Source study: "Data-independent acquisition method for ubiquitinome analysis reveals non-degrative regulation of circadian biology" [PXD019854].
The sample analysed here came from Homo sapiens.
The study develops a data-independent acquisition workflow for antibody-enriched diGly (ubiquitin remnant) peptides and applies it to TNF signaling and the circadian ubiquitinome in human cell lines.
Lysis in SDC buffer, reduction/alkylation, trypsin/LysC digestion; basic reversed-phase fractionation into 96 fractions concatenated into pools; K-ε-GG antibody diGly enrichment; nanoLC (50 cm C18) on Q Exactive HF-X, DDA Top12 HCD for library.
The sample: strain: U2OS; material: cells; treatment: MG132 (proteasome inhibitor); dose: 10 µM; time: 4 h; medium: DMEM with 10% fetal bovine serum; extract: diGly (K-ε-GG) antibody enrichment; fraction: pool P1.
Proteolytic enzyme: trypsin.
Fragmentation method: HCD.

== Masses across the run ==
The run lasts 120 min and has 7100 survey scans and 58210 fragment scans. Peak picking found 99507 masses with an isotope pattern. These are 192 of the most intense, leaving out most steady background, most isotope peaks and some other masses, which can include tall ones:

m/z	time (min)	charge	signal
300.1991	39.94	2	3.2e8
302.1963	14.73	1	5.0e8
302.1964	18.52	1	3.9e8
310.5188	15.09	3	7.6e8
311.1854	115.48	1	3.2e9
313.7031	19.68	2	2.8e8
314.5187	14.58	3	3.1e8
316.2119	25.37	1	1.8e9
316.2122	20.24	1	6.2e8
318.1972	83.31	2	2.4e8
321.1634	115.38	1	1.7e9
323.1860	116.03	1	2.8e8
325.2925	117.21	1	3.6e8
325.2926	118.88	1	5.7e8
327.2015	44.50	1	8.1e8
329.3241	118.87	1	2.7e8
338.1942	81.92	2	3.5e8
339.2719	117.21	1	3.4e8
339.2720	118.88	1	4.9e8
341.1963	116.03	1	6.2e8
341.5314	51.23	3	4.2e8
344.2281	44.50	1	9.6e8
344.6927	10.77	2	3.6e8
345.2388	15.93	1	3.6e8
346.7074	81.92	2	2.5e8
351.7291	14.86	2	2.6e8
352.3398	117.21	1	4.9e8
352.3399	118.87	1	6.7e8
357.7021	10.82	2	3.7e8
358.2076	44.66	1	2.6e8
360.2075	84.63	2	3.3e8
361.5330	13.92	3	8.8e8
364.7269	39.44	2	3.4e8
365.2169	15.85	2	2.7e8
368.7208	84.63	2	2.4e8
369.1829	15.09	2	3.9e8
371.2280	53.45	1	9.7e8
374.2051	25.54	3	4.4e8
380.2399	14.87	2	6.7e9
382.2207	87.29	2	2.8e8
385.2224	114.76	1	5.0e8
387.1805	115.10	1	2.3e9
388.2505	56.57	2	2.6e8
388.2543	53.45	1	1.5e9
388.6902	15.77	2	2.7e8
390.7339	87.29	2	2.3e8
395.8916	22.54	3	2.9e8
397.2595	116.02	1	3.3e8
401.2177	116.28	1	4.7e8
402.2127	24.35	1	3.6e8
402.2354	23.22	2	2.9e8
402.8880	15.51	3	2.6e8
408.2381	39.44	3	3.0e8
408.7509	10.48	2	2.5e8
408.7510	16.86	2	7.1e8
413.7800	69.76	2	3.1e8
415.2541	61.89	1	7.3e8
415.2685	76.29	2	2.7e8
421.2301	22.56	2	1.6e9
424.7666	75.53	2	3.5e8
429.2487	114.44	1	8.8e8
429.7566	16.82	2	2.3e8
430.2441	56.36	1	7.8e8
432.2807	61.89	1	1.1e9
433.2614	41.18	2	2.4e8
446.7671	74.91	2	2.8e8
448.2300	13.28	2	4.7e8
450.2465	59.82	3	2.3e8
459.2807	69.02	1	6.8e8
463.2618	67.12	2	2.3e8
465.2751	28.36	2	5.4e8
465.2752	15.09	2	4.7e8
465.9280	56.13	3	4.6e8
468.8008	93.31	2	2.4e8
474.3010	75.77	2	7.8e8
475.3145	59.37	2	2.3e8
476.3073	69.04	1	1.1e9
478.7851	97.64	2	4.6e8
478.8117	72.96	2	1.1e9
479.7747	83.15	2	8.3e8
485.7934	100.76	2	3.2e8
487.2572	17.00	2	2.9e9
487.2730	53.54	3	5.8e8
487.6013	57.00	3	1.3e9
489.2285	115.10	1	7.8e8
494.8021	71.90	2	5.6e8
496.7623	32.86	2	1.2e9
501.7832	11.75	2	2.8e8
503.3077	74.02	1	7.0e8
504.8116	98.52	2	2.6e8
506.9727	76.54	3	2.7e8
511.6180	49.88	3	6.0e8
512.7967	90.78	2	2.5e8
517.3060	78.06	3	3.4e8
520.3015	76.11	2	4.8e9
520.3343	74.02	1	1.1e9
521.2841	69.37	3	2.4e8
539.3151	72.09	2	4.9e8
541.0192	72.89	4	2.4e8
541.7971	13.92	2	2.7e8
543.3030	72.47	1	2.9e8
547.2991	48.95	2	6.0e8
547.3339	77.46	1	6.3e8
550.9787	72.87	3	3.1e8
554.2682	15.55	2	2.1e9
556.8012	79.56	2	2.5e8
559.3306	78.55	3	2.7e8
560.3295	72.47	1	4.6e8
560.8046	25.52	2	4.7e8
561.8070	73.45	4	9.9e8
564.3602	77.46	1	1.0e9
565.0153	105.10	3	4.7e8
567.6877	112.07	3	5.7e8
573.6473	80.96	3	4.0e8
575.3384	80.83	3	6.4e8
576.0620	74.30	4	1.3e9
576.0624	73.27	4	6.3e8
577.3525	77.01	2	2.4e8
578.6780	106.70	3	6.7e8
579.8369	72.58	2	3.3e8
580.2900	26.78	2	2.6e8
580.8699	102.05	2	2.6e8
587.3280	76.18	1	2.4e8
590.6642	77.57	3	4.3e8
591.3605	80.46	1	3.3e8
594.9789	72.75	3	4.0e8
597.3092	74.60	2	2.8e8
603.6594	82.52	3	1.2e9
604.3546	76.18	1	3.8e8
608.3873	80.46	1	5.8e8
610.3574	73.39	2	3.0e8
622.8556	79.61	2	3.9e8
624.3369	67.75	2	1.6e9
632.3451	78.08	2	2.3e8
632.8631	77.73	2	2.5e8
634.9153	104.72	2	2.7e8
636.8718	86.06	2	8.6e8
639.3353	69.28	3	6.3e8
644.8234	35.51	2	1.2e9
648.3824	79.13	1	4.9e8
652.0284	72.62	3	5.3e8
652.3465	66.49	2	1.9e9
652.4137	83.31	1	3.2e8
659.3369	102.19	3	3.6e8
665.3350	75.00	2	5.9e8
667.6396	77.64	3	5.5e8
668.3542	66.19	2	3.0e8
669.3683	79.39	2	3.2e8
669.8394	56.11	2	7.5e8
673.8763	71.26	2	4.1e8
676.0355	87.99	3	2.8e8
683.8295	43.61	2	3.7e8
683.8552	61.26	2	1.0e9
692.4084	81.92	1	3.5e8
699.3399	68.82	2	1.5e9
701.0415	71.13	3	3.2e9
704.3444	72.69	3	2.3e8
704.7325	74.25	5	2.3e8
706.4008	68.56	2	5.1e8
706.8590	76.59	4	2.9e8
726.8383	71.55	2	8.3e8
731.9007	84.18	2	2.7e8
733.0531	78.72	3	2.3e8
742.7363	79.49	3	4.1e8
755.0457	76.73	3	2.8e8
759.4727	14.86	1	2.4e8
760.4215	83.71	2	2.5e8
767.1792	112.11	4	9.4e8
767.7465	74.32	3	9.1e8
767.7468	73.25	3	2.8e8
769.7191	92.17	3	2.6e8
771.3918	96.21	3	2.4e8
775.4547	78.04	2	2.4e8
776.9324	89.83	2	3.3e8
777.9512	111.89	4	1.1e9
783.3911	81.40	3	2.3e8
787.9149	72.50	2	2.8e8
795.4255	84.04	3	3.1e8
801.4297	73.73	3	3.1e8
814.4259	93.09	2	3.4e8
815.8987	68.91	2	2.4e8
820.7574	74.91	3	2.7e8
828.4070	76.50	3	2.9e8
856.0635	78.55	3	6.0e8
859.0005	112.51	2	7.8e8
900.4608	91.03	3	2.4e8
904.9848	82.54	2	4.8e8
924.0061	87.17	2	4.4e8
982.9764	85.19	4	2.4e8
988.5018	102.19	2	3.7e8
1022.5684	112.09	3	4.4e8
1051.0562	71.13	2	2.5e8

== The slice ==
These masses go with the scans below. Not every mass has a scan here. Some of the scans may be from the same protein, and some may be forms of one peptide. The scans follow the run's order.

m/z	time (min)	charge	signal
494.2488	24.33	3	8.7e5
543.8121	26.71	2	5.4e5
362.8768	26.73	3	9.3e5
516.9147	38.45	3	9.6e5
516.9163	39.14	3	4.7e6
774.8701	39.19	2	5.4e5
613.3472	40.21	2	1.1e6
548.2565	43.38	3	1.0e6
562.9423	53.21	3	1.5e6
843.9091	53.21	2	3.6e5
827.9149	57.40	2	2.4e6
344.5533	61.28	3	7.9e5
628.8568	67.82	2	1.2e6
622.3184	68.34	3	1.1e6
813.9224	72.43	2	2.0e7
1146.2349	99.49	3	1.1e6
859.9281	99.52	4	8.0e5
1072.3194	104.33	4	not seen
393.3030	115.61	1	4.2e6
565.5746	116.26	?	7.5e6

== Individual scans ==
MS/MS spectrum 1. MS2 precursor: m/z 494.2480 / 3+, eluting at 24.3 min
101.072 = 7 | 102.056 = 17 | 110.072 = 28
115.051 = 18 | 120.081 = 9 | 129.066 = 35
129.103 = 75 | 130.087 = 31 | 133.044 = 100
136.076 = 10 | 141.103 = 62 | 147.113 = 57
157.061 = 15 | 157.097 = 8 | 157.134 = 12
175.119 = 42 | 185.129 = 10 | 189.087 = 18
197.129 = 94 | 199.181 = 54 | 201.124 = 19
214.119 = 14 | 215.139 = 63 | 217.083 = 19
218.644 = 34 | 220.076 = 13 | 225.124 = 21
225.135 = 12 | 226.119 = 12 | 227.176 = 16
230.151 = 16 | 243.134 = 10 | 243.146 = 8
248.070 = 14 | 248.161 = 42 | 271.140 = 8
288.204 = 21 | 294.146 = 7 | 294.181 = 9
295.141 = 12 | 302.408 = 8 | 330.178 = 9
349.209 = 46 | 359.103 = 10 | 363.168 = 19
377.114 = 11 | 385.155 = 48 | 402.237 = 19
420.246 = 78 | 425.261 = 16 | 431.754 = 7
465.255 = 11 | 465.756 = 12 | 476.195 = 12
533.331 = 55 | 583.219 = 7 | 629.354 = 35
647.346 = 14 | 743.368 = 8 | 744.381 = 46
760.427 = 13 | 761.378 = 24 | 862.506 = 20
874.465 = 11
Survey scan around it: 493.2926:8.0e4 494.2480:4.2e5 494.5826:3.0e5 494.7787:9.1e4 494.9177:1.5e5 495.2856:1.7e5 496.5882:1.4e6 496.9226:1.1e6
Peptide call: EIC(+57.02)SESK(+114.04)IATTK
Reliability: 0.99
Matched peaks:
102.056 a1
129.103 y1-18
130.087 y1-17
133.044 Imm-C(cam)
147.113 y1
215.139 a2
225.124 b2-18
230.151 y2-18
243.134 b2
248.161 y2
349.209 y3
359.103 C(+57.02)SE-18 internal
377.114 C(+57.02)SE internal
385.155 b3-18
402.237 y4-18
420.246 y4
431.754 y7^2
533.331 y5
862.506 y7

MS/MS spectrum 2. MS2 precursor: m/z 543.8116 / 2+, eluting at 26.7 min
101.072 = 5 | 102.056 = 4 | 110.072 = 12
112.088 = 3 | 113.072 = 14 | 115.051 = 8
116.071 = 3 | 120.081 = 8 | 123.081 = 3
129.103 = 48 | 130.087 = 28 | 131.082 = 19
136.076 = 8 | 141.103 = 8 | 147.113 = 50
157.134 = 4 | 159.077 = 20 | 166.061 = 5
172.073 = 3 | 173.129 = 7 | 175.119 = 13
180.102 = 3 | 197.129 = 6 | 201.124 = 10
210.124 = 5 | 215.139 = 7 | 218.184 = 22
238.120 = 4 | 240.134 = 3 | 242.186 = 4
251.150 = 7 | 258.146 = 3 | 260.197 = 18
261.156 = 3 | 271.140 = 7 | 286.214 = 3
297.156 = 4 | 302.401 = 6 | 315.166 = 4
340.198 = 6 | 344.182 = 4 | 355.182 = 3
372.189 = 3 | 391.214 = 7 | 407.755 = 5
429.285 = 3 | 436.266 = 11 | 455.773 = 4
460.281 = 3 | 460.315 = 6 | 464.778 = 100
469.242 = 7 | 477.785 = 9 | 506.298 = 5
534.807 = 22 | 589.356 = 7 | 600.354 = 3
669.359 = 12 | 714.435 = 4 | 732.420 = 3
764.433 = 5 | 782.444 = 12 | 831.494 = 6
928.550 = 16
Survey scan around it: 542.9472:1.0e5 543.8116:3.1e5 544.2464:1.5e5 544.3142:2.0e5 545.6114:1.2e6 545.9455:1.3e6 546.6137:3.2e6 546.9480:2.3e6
Peptide call: GTPK(+114.04)ESILK
Reliability: 0.95
Matched peaks:
102.056 Imm-E
129.103 y1-18
130.087 y1-17
131.082 a2
147.113 y1
159.077 b2
173.129 SI-28 internal
201.124 SI internal
238.120 b3-18
242.186 y2-18
260.197 y2
340.198 PK(+114.04) internal
372.189 K(+114.04)E internal
455.773 y7-18^2
460.315 y4
464.778 y7^2
469.242 PK(+114.04)E internal
506.298 y8-18^2
534.807 p-18^2
589.356 y5
669.359 PK(+114.04)ESI internal
782.444 PK(+114.04)ESIL internal
831.494 y6
928.550 y7

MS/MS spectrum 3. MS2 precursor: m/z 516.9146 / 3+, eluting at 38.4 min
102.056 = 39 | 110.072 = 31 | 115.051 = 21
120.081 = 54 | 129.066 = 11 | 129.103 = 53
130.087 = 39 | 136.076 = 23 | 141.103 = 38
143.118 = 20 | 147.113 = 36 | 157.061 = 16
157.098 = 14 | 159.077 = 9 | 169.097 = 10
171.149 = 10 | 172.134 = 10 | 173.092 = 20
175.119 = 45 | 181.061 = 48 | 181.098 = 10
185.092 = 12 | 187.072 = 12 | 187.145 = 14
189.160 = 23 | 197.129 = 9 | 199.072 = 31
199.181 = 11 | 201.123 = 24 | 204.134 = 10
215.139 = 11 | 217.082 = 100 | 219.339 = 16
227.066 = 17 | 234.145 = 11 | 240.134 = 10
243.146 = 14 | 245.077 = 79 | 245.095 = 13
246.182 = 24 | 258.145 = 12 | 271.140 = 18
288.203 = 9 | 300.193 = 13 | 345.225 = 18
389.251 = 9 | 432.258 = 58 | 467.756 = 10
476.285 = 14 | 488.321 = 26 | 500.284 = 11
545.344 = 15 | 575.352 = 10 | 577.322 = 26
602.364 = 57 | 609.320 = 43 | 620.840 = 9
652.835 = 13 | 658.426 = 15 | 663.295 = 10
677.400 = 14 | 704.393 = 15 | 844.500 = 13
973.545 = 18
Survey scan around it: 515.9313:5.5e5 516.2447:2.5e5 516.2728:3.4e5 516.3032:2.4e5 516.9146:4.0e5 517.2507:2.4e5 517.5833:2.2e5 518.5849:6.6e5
Peptide call: DESPM(+15.99)EK(+114.04)GLSGLR
Reliability: 0.99
Matched peaks:
102.056 Imm-E
175.119 y1
217.082 a2
227.066 b2-18
240.134 GLS-18 internal
245.077 b2
258.145 GLS internal
288.203 y2
345.225 y3
432.258 y4
500.284 K(+114.04)GLS internal
545.344 y5
577.322 y10-64^2
602.364 y6
609.320 y10^2
620.840 y11-64^2
652.835 y11^2
844.500 y7
973.545 y8

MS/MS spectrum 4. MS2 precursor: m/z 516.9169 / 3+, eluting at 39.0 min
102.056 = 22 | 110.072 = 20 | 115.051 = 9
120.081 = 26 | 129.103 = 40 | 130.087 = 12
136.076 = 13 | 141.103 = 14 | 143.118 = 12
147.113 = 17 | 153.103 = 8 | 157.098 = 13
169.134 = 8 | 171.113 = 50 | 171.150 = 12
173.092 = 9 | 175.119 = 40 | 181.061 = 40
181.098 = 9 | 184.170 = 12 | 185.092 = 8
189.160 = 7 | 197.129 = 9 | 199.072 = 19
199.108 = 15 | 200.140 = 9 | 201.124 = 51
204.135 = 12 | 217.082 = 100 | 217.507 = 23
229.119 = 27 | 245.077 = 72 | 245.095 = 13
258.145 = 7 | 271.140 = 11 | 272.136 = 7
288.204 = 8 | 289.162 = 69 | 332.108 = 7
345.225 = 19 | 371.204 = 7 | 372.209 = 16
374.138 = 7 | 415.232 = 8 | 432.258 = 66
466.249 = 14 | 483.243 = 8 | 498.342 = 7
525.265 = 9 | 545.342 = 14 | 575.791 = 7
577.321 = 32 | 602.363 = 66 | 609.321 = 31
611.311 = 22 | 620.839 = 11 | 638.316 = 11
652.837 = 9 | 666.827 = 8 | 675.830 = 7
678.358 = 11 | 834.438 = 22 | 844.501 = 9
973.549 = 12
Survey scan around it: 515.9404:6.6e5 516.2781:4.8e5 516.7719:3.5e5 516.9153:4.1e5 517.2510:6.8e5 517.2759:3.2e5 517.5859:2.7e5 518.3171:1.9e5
Same precursor as scan 3. The peaks in common include that scan's y3, y4, y5, y6, y7, y8, y10^2 and y11^2.
Peptide call: DESPM(+15.99)EK(+114.04)GLSGLR
Reliability: 0.99
Matched peaks:
102.056 Imm-E
175.119 y1
217.082 a2
245.077 b2
258.145 GLS internal
288.204 y2
332.108 b3
345.225 y3
374.138 PM(+15.99)E internal
415.232 y4-17
432.258 y4
545.342 y5
577.321 y10-64^2
602.363 y6
609.321 y10^2
620.839 y11-64^2
652.837 y11^2
844.501 y7
973.549 y8

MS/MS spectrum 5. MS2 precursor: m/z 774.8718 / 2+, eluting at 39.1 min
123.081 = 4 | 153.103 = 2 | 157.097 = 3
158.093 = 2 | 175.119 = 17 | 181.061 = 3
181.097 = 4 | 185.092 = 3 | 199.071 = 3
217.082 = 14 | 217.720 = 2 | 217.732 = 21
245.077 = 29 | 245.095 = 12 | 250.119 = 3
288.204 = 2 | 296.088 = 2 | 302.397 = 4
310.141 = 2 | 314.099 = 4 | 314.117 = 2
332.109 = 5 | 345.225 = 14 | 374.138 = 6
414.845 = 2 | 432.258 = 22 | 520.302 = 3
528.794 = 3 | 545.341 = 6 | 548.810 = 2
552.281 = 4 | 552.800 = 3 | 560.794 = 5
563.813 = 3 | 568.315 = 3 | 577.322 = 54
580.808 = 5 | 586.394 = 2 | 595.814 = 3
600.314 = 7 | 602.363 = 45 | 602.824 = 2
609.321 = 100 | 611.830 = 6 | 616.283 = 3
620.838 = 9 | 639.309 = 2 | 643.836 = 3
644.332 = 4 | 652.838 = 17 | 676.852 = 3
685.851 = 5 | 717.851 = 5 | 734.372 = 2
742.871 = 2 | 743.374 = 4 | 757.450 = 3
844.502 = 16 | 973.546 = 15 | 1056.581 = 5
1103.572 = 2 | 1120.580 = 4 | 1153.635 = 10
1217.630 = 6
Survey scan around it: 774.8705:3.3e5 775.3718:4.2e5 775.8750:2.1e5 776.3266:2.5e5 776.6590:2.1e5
The same neutral mass as scan 4, in a different charge state and at about the same time. The peaks in common include scan 4's y3, y4, y5, y6, y7, y8, y10^2 and y11^2.
Peptide call: DESPM(+15.99)EK(+114.04)GLSGLR
Reliability: 0.99
Matched peaks:
157.097 SP-28 internal
158.093 y1-17
175.119 y1
185.092 SP internal
217.082 a2
245.077 b2
245.095 PM(+15.99) internal
288.204 y2
314.099 b3-18
332.109 b3
345.225 y3
374.138 PM(+15.99)E internal
432.258 y4
528.794 y9-64^2
545.341 y5
552.281 y9-17^2
560.794 y9^2
577.322 y10-64^2
600.314 y10-18^2
602.363 y6
609.321 y10^2
620.838 y11-64^2
643.836 y11-18^2
652.838 y11^2
742.871 p-64^2
743.374 p-64^2 iso1
844.502 y7
973.546 y8
1056.581 y9-64
1120.580 y9
1153.635 y10-64
1217.630 y10

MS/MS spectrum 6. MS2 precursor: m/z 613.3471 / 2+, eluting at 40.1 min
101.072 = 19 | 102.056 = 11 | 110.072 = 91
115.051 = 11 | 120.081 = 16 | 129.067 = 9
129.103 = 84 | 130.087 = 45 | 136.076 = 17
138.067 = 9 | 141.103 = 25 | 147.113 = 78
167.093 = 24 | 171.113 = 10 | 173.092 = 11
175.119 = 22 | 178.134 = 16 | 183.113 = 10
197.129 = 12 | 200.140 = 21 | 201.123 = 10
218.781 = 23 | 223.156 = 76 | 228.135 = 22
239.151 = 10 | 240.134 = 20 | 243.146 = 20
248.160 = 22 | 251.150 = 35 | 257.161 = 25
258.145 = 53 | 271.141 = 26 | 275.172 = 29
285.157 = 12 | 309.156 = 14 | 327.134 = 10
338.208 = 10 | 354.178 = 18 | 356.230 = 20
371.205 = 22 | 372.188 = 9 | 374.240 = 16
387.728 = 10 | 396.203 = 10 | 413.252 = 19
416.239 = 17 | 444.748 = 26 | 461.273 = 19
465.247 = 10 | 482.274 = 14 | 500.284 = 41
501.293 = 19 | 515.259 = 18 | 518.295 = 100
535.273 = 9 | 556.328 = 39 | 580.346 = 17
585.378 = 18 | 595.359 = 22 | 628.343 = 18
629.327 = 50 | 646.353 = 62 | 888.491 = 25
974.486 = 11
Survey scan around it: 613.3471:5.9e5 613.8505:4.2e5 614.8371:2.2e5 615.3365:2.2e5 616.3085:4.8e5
Peptide call: (-17.03)-QLLK(+114.04)QGSVQK
Reliability: 0.99
Matched peaks:
101.072 Imm-Q
129.103 y1-18
130.087 y1-17
147.113 y1
197.129 a2
257.161 y2-18
258.145 y2-17
275.172 y2
338.208 b3
356.230 y3-18
372.188 QGSV internal
374.240 y3
444.748 y7^2
461.273 y4
500.284 y5-18
501.293 y8^2
515.259 K(+114.04)QGS internal
518.295 y5
580.346 b4
628.343 y6-18
629.327 y6-17
646.353 y6
888.491 y7

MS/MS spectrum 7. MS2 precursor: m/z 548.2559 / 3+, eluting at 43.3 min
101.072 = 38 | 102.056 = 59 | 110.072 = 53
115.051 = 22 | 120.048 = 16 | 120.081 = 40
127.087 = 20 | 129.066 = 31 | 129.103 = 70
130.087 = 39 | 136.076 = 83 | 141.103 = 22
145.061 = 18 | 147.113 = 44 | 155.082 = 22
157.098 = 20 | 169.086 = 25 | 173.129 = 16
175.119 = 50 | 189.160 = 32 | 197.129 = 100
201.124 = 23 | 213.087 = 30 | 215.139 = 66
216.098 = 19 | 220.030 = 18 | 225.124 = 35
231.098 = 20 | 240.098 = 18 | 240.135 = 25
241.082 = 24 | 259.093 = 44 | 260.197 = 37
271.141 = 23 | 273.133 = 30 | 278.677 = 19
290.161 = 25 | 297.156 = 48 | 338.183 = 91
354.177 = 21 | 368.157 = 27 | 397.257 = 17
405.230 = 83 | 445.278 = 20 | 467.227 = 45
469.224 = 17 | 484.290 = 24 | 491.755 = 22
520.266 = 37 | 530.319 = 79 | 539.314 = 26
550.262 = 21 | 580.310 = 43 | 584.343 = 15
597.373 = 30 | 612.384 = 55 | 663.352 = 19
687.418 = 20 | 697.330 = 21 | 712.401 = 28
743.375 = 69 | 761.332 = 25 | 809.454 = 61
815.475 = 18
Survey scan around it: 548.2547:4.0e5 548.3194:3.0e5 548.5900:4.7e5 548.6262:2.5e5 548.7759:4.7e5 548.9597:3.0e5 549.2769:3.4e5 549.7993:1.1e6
Peptide call: GSM(+15.99)GPM(+15.99)GPSPDLSHIK
Reliability: 0.99
Matched peaks:
110.072 Imm-H
129.103 y1-18
130.087 y1-17
145.061 b2
147.113 y1
260.197 y2
397.257 y3
405.230 y7^2
484.290 y4
597.373 y5
712.401 y6
809.454 y7

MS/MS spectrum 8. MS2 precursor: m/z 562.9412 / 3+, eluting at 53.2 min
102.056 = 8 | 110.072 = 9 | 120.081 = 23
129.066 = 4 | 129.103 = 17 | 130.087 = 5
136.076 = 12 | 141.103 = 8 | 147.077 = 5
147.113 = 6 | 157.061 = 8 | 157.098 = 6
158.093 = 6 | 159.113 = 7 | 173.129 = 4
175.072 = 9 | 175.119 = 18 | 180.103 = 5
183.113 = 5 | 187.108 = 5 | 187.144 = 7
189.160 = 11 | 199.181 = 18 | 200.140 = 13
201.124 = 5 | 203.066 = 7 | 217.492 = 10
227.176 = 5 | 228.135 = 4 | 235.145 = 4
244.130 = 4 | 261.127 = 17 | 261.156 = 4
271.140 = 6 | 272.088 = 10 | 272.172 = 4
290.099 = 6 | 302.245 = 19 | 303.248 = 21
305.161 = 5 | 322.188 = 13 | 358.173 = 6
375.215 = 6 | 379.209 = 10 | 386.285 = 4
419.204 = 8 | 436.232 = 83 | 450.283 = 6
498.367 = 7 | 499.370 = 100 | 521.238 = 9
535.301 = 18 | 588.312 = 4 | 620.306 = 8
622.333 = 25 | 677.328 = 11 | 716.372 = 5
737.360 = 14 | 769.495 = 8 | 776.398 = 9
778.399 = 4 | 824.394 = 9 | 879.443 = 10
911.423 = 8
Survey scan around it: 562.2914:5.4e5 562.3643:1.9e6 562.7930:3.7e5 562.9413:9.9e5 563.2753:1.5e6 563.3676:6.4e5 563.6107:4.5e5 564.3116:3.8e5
Peptide call: DK(+114.04)YVGVSSDSVGGFR
Reliability: 0.99
Matched peaks:
120.081 Imm-F
129.103 VG-28 internal
136.076 Imm-Y
147.077 SS-28 internal
157.061 SS-18 internal
157.098 VG internal
158.093 y1-17
159.113 VS-28 internal
175.072 SS internal
175.119 y1
187.108 VS internal
203.066 SD internal
244.130 GVS internal
272.088 SSD-18 internal
290.099 SSD internal
305.161 y2-17
322.188 y2
358.173 b2
379.209 y3
419.204 y4-17
436.232 y4
521.238 b3
535.301 y5
620.306 b4
622.333 y6
677.328 b5
737.360 y7
776.398 b6
824.394 y8
911.423 y9

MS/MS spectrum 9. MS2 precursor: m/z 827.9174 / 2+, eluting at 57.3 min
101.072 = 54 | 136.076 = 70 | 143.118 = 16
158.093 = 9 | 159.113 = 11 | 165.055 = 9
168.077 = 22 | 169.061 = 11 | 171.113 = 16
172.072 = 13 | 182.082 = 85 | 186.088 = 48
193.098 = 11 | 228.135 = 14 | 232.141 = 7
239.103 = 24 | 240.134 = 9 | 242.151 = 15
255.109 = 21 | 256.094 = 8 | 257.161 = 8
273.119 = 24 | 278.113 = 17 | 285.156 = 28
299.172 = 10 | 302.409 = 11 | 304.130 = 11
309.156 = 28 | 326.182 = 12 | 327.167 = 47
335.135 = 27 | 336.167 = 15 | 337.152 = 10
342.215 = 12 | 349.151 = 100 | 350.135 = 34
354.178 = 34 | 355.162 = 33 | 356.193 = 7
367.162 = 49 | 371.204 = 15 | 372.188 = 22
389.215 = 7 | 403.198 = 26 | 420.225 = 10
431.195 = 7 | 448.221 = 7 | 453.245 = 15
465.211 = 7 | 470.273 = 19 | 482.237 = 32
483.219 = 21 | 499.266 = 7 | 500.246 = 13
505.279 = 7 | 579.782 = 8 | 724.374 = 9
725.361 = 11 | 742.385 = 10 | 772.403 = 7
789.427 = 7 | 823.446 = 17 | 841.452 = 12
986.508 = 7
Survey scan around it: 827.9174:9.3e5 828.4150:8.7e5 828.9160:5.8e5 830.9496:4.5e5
Peptide call: QGSVQK(+114.04)VYNGLQGY
Reliability: 0.99
Matched peaks:
101.072 a1
136.076 Imm-Y
143.118 GL-28 internal
158.093 a2
168.077 b2-18
169.061 b2-17
171.113 GL internal
172.072 NG internal
182.082 y1
186.088 b2
228.135 VQ internal
239.103 y2
242.151 LQ internal
255.109 b3-18
256.094 b3-17
273.119 b3
278.113 YN internal
285.156 NGL internal
299.172 GLQ internal
335.135 YNG internal
342.215 K(+114.04)V internal
349.151 y3-18
350.135 y3-17
354.178 b4-18
355.162 b4-17
356.193 GLQG internal
367.162 y3
371.204 QK(+114.04) internal
372.188 b4
448.221 YNGL internal
470.273 VQK(+114.04) internal
482.237 b5-18
483.219 b5-17
500.246 b5
505.279 K(+114.04)VY internal
579.782 b10-17^2
724.374 b6-18
725.361 b6-17
742.385 b6
823.446 b7-18
841.452 b7
986.508 b8-18

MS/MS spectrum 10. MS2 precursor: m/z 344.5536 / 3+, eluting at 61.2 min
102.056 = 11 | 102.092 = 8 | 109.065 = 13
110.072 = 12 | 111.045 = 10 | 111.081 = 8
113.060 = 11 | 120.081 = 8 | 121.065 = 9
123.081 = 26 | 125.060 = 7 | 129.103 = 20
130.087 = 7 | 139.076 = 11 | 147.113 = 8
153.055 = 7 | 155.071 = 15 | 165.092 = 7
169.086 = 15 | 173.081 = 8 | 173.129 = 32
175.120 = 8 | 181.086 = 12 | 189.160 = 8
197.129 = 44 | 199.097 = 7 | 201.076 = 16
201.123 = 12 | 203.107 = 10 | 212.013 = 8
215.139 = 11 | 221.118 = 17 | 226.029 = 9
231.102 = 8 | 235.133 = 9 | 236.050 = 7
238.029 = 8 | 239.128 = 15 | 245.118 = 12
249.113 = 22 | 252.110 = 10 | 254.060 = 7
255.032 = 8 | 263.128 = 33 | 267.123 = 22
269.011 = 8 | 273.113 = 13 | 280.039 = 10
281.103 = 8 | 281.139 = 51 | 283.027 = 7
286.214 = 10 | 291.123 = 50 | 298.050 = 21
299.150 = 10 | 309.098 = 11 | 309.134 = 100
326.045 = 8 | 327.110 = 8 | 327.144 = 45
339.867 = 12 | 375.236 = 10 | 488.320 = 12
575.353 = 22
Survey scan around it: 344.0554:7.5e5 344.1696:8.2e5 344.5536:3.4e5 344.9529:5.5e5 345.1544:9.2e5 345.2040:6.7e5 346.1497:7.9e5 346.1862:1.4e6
Peptide call: none found

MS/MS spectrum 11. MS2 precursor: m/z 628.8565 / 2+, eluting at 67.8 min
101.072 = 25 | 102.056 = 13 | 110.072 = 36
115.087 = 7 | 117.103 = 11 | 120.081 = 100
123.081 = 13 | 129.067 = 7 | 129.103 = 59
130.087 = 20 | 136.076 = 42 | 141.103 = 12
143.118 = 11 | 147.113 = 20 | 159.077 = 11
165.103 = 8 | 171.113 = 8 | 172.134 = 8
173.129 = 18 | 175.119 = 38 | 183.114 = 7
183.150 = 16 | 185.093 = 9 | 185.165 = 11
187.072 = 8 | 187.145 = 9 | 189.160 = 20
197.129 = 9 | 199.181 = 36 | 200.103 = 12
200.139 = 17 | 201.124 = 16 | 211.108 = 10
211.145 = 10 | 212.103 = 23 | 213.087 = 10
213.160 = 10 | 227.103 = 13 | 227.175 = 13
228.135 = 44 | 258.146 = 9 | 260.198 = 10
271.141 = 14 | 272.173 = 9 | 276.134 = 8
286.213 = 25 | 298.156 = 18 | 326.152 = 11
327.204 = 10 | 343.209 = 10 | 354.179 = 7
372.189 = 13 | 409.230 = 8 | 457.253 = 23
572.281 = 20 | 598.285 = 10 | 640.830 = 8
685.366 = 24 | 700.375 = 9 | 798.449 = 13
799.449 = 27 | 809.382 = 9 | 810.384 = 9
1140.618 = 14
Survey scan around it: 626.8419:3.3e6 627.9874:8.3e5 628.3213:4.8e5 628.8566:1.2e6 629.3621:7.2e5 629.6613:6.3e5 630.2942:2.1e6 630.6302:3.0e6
Peptide call: no confident match

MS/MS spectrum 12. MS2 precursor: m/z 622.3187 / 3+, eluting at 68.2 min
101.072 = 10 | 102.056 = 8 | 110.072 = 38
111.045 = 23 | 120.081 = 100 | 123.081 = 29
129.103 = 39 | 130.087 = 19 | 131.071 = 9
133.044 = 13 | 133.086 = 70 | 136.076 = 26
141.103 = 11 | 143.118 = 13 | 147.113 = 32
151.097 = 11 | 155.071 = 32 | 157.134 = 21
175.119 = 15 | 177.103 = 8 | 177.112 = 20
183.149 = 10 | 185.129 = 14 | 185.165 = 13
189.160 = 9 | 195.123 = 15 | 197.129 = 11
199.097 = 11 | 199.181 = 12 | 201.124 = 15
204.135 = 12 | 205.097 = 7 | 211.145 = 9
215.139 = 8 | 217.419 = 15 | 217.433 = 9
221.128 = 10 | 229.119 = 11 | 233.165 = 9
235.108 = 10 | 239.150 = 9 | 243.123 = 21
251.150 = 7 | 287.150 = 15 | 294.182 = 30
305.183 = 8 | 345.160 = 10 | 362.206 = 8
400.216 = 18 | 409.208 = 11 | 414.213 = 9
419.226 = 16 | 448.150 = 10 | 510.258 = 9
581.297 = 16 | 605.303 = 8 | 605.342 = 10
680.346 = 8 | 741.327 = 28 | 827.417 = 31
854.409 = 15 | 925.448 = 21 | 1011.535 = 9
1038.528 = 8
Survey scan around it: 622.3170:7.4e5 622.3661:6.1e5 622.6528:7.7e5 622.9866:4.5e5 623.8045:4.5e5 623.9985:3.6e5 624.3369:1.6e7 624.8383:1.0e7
Peptide call: K(+114.04)HAQTFIALC(+57.02)ATDFK
Reliability: 0.99
Matched peaks:
101.072 Imm-Q
110.072 Imm-H
120.081 Imm-F
129.103 y1-18
130.087 y1-17
133.044 Imm-C(cam)
147.113 y1
294.182 y2
345.160 ALC(+57.02) internal
362.206 TFI internal
409.208 y3
414.213 b6^2
448.150 C(+57.02)ATD internal
510.258 y4
581.297 y5
680.346 b5
741.327 y6
827.417 b6
854.409 y7
925.448 y8
1011.535 b8
1038.528 y9

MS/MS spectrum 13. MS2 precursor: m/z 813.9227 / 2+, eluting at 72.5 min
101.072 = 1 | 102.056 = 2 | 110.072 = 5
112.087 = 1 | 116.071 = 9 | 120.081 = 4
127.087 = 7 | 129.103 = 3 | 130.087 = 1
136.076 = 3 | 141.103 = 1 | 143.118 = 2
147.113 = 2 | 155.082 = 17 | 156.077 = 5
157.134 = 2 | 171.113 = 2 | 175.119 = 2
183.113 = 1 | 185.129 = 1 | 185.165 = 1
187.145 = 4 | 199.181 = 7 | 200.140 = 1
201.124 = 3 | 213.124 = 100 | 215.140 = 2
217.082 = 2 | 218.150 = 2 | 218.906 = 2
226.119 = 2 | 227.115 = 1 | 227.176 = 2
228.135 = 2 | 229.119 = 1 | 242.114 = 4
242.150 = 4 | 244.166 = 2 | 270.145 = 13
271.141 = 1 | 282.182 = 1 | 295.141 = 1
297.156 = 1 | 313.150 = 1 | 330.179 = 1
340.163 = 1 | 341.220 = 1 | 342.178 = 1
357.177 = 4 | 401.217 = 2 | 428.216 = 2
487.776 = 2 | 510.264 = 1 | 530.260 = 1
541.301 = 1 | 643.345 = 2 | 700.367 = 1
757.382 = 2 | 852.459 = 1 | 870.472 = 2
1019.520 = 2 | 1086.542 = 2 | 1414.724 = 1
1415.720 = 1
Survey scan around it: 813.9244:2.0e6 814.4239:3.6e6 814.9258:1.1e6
Peptide call: SK(+114.04)AELGGISELASGPP
Reliability: 0.99
Matched peaks:
102.056 Imm-E
116.071 y1
127.087 GP-28 internal
143.118 LG-28 internal
155.082 GP internal
157.134 LA-28 internal
171.113 LG internal
183.113 IS-18 internal
185.129 LA internal
201.124 IS internal
213.124 y2
217.082 SE internal
228.135 LGG internal
242.114 SGP internal
270.145 y3
313.150 b2-17
330.179 b2
341.220 LGGI internal
357.177 y4
401.217 b3
428.216 y5
530.260 b4
541.301 y6
643.345 b5
700.367 b6
757.382 b7
852.459 b8-18
870.472 b8
1086.542 b10
1414.724 b14
1415.720 b14 iso1

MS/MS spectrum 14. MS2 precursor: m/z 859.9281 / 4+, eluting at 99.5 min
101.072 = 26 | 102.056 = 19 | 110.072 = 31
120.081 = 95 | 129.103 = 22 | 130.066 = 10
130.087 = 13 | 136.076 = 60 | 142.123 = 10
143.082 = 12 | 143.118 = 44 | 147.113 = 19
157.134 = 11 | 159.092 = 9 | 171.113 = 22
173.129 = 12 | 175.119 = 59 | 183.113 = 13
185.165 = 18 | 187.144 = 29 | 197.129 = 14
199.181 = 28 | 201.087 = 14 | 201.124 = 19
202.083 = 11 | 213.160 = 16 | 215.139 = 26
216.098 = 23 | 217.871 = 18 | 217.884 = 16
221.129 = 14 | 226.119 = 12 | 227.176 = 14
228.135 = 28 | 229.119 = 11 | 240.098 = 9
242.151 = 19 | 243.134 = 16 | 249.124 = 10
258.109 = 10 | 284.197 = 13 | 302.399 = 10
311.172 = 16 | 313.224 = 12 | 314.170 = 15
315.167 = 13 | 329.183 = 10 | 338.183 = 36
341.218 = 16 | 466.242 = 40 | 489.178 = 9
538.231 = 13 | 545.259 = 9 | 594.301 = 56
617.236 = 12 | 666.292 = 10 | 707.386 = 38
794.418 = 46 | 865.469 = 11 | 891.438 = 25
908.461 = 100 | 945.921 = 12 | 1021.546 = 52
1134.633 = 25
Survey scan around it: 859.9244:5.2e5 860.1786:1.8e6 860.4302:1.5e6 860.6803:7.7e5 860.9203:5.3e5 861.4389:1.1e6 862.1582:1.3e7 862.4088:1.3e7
Peptide call: ITNTDVDC(+57.02)LK(+114.04)AC(+57.02)QEQIEAVLLNSLQQYR
Reliability: 0.90
Matched peaks:
101.072 Imm-Q
102.056 Imm-E
136.076 Imm-Y
143.118 AV-28 internal
171.113 AV internal
173.129 SL-28 internal
175.119 y1
183.113 SL-18 internal
185.165 VL-28 internal
187.144 a2
197.129 b2-18
199.181 LL-28 internal
201.087 EA internal
201.124 SL internal
202.083 NS internal
213.160 VL internal
215.139 b2
216.098 TN internal
227.176 LL internal
228.135 LN internal
240.098 QE-18 internal
242.151 QI internal
243.134 IE internal
258.109 QE internal
284.197 AVL internal
311.172 b3-18
314.170 IEA internal
315.167 LNS internal
329.183 b3
338.183 y2
341.218 LLN internal
466.242 y3
489.178 AC(+57.02)QE internal
545.259 b5
594.301 y4
707.386 y5
794.418 y6
891.438 y7-17
908.461 y7
945.921 b15^2
1021.546 y8
1134.633 y9

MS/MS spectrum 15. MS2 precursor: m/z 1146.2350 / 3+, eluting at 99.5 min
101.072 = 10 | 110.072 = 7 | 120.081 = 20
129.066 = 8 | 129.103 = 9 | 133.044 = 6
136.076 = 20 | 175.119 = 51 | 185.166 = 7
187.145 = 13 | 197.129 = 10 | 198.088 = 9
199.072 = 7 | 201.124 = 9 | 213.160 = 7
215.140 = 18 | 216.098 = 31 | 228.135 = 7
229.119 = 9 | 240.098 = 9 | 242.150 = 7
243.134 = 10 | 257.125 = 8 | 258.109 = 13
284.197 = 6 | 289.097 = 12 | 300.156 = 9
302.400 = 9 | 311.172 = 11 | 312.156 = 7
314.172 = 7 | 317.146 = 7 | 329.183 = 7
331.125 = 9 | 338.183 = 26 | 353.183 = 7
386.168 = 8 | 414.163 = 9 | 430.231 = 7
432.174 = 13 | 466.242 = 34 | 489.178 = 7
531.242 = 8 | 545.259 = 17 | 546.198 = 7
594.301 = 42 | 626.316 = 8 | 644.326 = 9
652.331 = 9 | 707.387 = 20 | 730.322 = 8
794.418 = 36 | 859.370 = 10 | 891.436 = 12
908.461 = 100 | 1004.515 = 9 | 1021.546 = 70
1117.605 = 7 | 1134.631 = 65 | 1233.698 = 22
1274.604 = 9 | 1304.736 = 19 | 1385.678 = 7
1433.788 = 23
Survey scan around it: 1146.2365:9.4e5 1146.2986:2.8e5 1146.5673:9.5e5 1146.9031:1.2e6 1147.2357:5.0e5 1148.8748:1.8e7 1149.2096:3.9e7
The same neutral mass as scan 14, in a different charge state and at about the same time. Shared peaks include that scan's y2, y3, y4, y5, y6, y7, y8 and y9.
Peptide call: ITNTDVDC(+57.02)LK(+114.04)AC(+57.02)QEQIEAVLLNSLQQYR
Reliability: 0.99
Matched peaks:
101.072 Imm-Q
133.044 Imm-C(cam)
136.076 Imm-Y
175.119 y1
185.166 VL-28 internal
187.145 a2
197.129 b2-18
198.088 TN-18 internal
201.124 SL internal
213.160 VL internal
215.140 b2
216.098 TN internal
228.135 LN internal
240.098 QE-18 internal
242.150 QI internal
243.134 IE internal
257.125 QQ internal
258.109 QE internal
284.197 AVL internal
289.097 C(+57.02)Q internal
300.156 EAV internal
311.172 b3-18
312.156 b3-17
314.172 IEA internal
317.146 TNT internal
329.183 b3
331.125 NTD internal
338.183 y2
386.168 QEQ internal
430.231 b4
432.174 TNTD internal
466.242 y3
489.178 AC(+57.02)QE internal
545.259 b5
546.198 C(+57.02)QEQ internal
594.301 y4
626.316 b6-18
644.326 b6
707.387 y5
794.418 y6
891.436 y7-17
908.461 y7
1004.515 y8-17
1021.546 y8
1117.605 y9-17
1134.631 y9
1233.698 y10
1274.604 b10
1304.736 y11
1433.788 y12

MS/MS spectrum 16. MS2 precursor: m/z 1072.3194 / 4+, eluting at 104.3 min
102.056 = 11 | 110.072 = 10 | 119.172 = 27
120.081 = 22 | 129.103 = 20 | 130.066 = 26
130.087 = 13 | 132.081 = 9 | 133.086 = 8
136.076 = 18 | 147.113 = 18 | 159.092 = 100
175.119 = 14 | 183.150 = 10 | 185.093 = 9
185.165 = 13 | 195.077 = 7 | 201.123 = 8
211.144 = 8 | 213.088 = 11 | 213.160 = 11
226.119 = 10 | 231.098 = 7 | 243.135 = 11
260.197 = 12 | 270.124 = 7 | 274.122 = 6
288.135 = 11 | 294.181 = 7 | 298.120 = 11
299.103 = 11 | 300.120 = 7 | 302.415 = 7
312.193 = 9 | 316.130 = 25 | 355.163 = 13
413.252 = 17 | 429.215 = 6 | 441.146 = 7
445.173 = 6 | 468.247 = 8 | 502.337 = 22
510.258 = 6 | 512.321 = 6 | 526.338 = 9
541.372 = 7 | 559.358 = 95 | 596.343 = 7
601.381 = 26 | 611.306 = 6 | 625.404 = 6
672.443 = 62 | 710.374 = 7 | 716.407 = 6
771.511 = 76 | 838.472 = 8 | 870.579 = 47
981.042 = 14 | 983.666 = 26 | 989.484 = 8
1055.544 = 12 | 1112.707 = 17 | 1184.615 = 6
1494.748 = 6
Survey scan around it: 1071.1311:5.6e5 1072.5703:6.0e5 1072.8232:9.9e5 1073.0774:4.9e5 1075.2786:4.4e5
Peptide call: ETSPLTAEK(+114.04)LC(+57.02)IYTDNSIKPQELLEWELVVLGK(+114.04)LK
Reliability: 0.30
Other contenders: ETSPLTAEKLC(+57.02)IYTDNSIK(+114.04)PQELLEWELVVLGK(+114.04)LK, 0.05; none of these, 0.65
Localization is not certain.
Matched peaks, assuming the first:
102.056 a1
129.103 y1-18
130.087 y1-17
136.076 Imm-Y
147.113 y1
159.092 Imm-W
183.150 PL-28 internal
185.093 SP internal
185.165 LV-28 internal
201.123 SI internal
211.144 PL internal
213.088 b2-18
213.160 LV internal
226.119 PQ internal
231.098 b2
243.135 EL internal
260.197 y2
274.122 LC(+57.02) internal
288.135 EW-28 internal
294.181 PLT-18 internal
298.120 EW-18 internal
300.120 b3-18
312.193 PLT internal
316.130 EW internal
355.163 PQE internal
413.252 LGK(+114.04) internal
429.215 LEW internal
445.173 EWE internal
468.247 PQEL internal
502.337 y3
510.258 b5-18
512.321 VLGK(+114.04) internal
526.338 LGK(+114.04)L internal
559.358 y4
611.306 b6-18
672.443 y5
710.374 PQELLE internal
771.511 y6
870.579 y7
983.666 y8
1112.707 y9
1184.615 b10
1494.748 b25^2

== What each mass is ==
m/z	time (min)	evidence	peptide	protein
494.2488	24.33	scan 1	EIC(+57.02)SESK(+114.04)IATTK	CCBE1
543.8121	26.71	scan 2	GTPK(+114.04)ESILK	GPAT3
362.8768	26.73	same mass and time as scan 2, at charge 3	GTPK(+114.04)ESILK	GPAT3
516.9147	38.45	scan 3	DESPM(+15.99)EK(+114.04)GLSGLR	GPAT3
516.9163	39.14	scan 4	DESPM(+15.99)EK(+114.04)GLSGLR	GPAT3
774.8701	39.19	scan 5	DESPM(+15.99)EK(+114.04)GLSGLR	GPAT3
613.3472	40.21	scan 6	(-17.03)-QLLK(+114.04)QGSVQK	DNAJB11
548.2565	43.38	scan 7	GSM(+15.99)GPM(+15.99)GPSPDLSHIK	CCBE1
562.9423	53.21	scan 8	DK(+114.04)YVGVSSDSVGGFR	CLINT1
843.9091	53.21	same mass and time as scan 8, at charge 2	DK(+114.04)YVGVSSDSVGGFR	CLINT1
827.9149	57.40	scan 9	QGSVQK(+114.04)VYNGLQGY	DNAJB11
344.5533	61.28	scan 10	not assigned	-
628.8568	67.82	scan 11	not assigned	-
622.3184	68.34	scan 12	K(+114.04)HAQTFIALC(+57.02)ATDFK	CCND2
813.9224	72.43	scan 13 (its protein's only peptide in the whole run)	SK(+114.04)AELGGISELASGPP	SLC41A3 (or a close relative) (rests on one peptide)
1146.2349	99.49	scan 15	ITNTDVDC(+57.02)LK(+114.04)AC(+57.02)QEQIEAVLLNSLQQYR	CCND2
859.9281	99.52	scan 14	ITNTDVDC(+57.02)LK(+114.04)AC(+57.02)QEQIEAVLLNSLQQYR	CCND2
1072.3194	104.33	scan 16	ETSPLTAEK(+114.04)LC(+57.02)IYTDNSIKPQELLEWELVVLGK(+114.04)LK (only a guess)	CCND2, if the peptide is right
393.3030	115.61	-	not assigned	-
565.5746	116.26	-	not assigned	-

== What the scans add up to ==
- Scans 1 and 7: 2 peptides of Collagen and calcium-binding EGF domain-containing protein 1 (CCBE1, Q6UXH8). These scans cover residues 45-56 and 283-298 of its 406 residues.
- Scans 2, 3, 4 and 5: 2 peptides of Glycerol-3-phosphate acyltransferase 3 (GPAT3, Q53EU6). These scans cover residues 56-64 and 75-87 of its 434 residues.
- Scans 6 and 9: 2 peptides of DnaJ homolog subfamily B member 11 (DNAJB11, Q9UBS4). These scans cover residues 341-358 of its 358 residues.
- Scans 12, 14 and 15: 2 peptides of G1/S-specific cyclin-D2 (CCND2, P30279). These scans cover residues 179-193 and 235-262 of its 289 residues. Scan 16 may belong here too.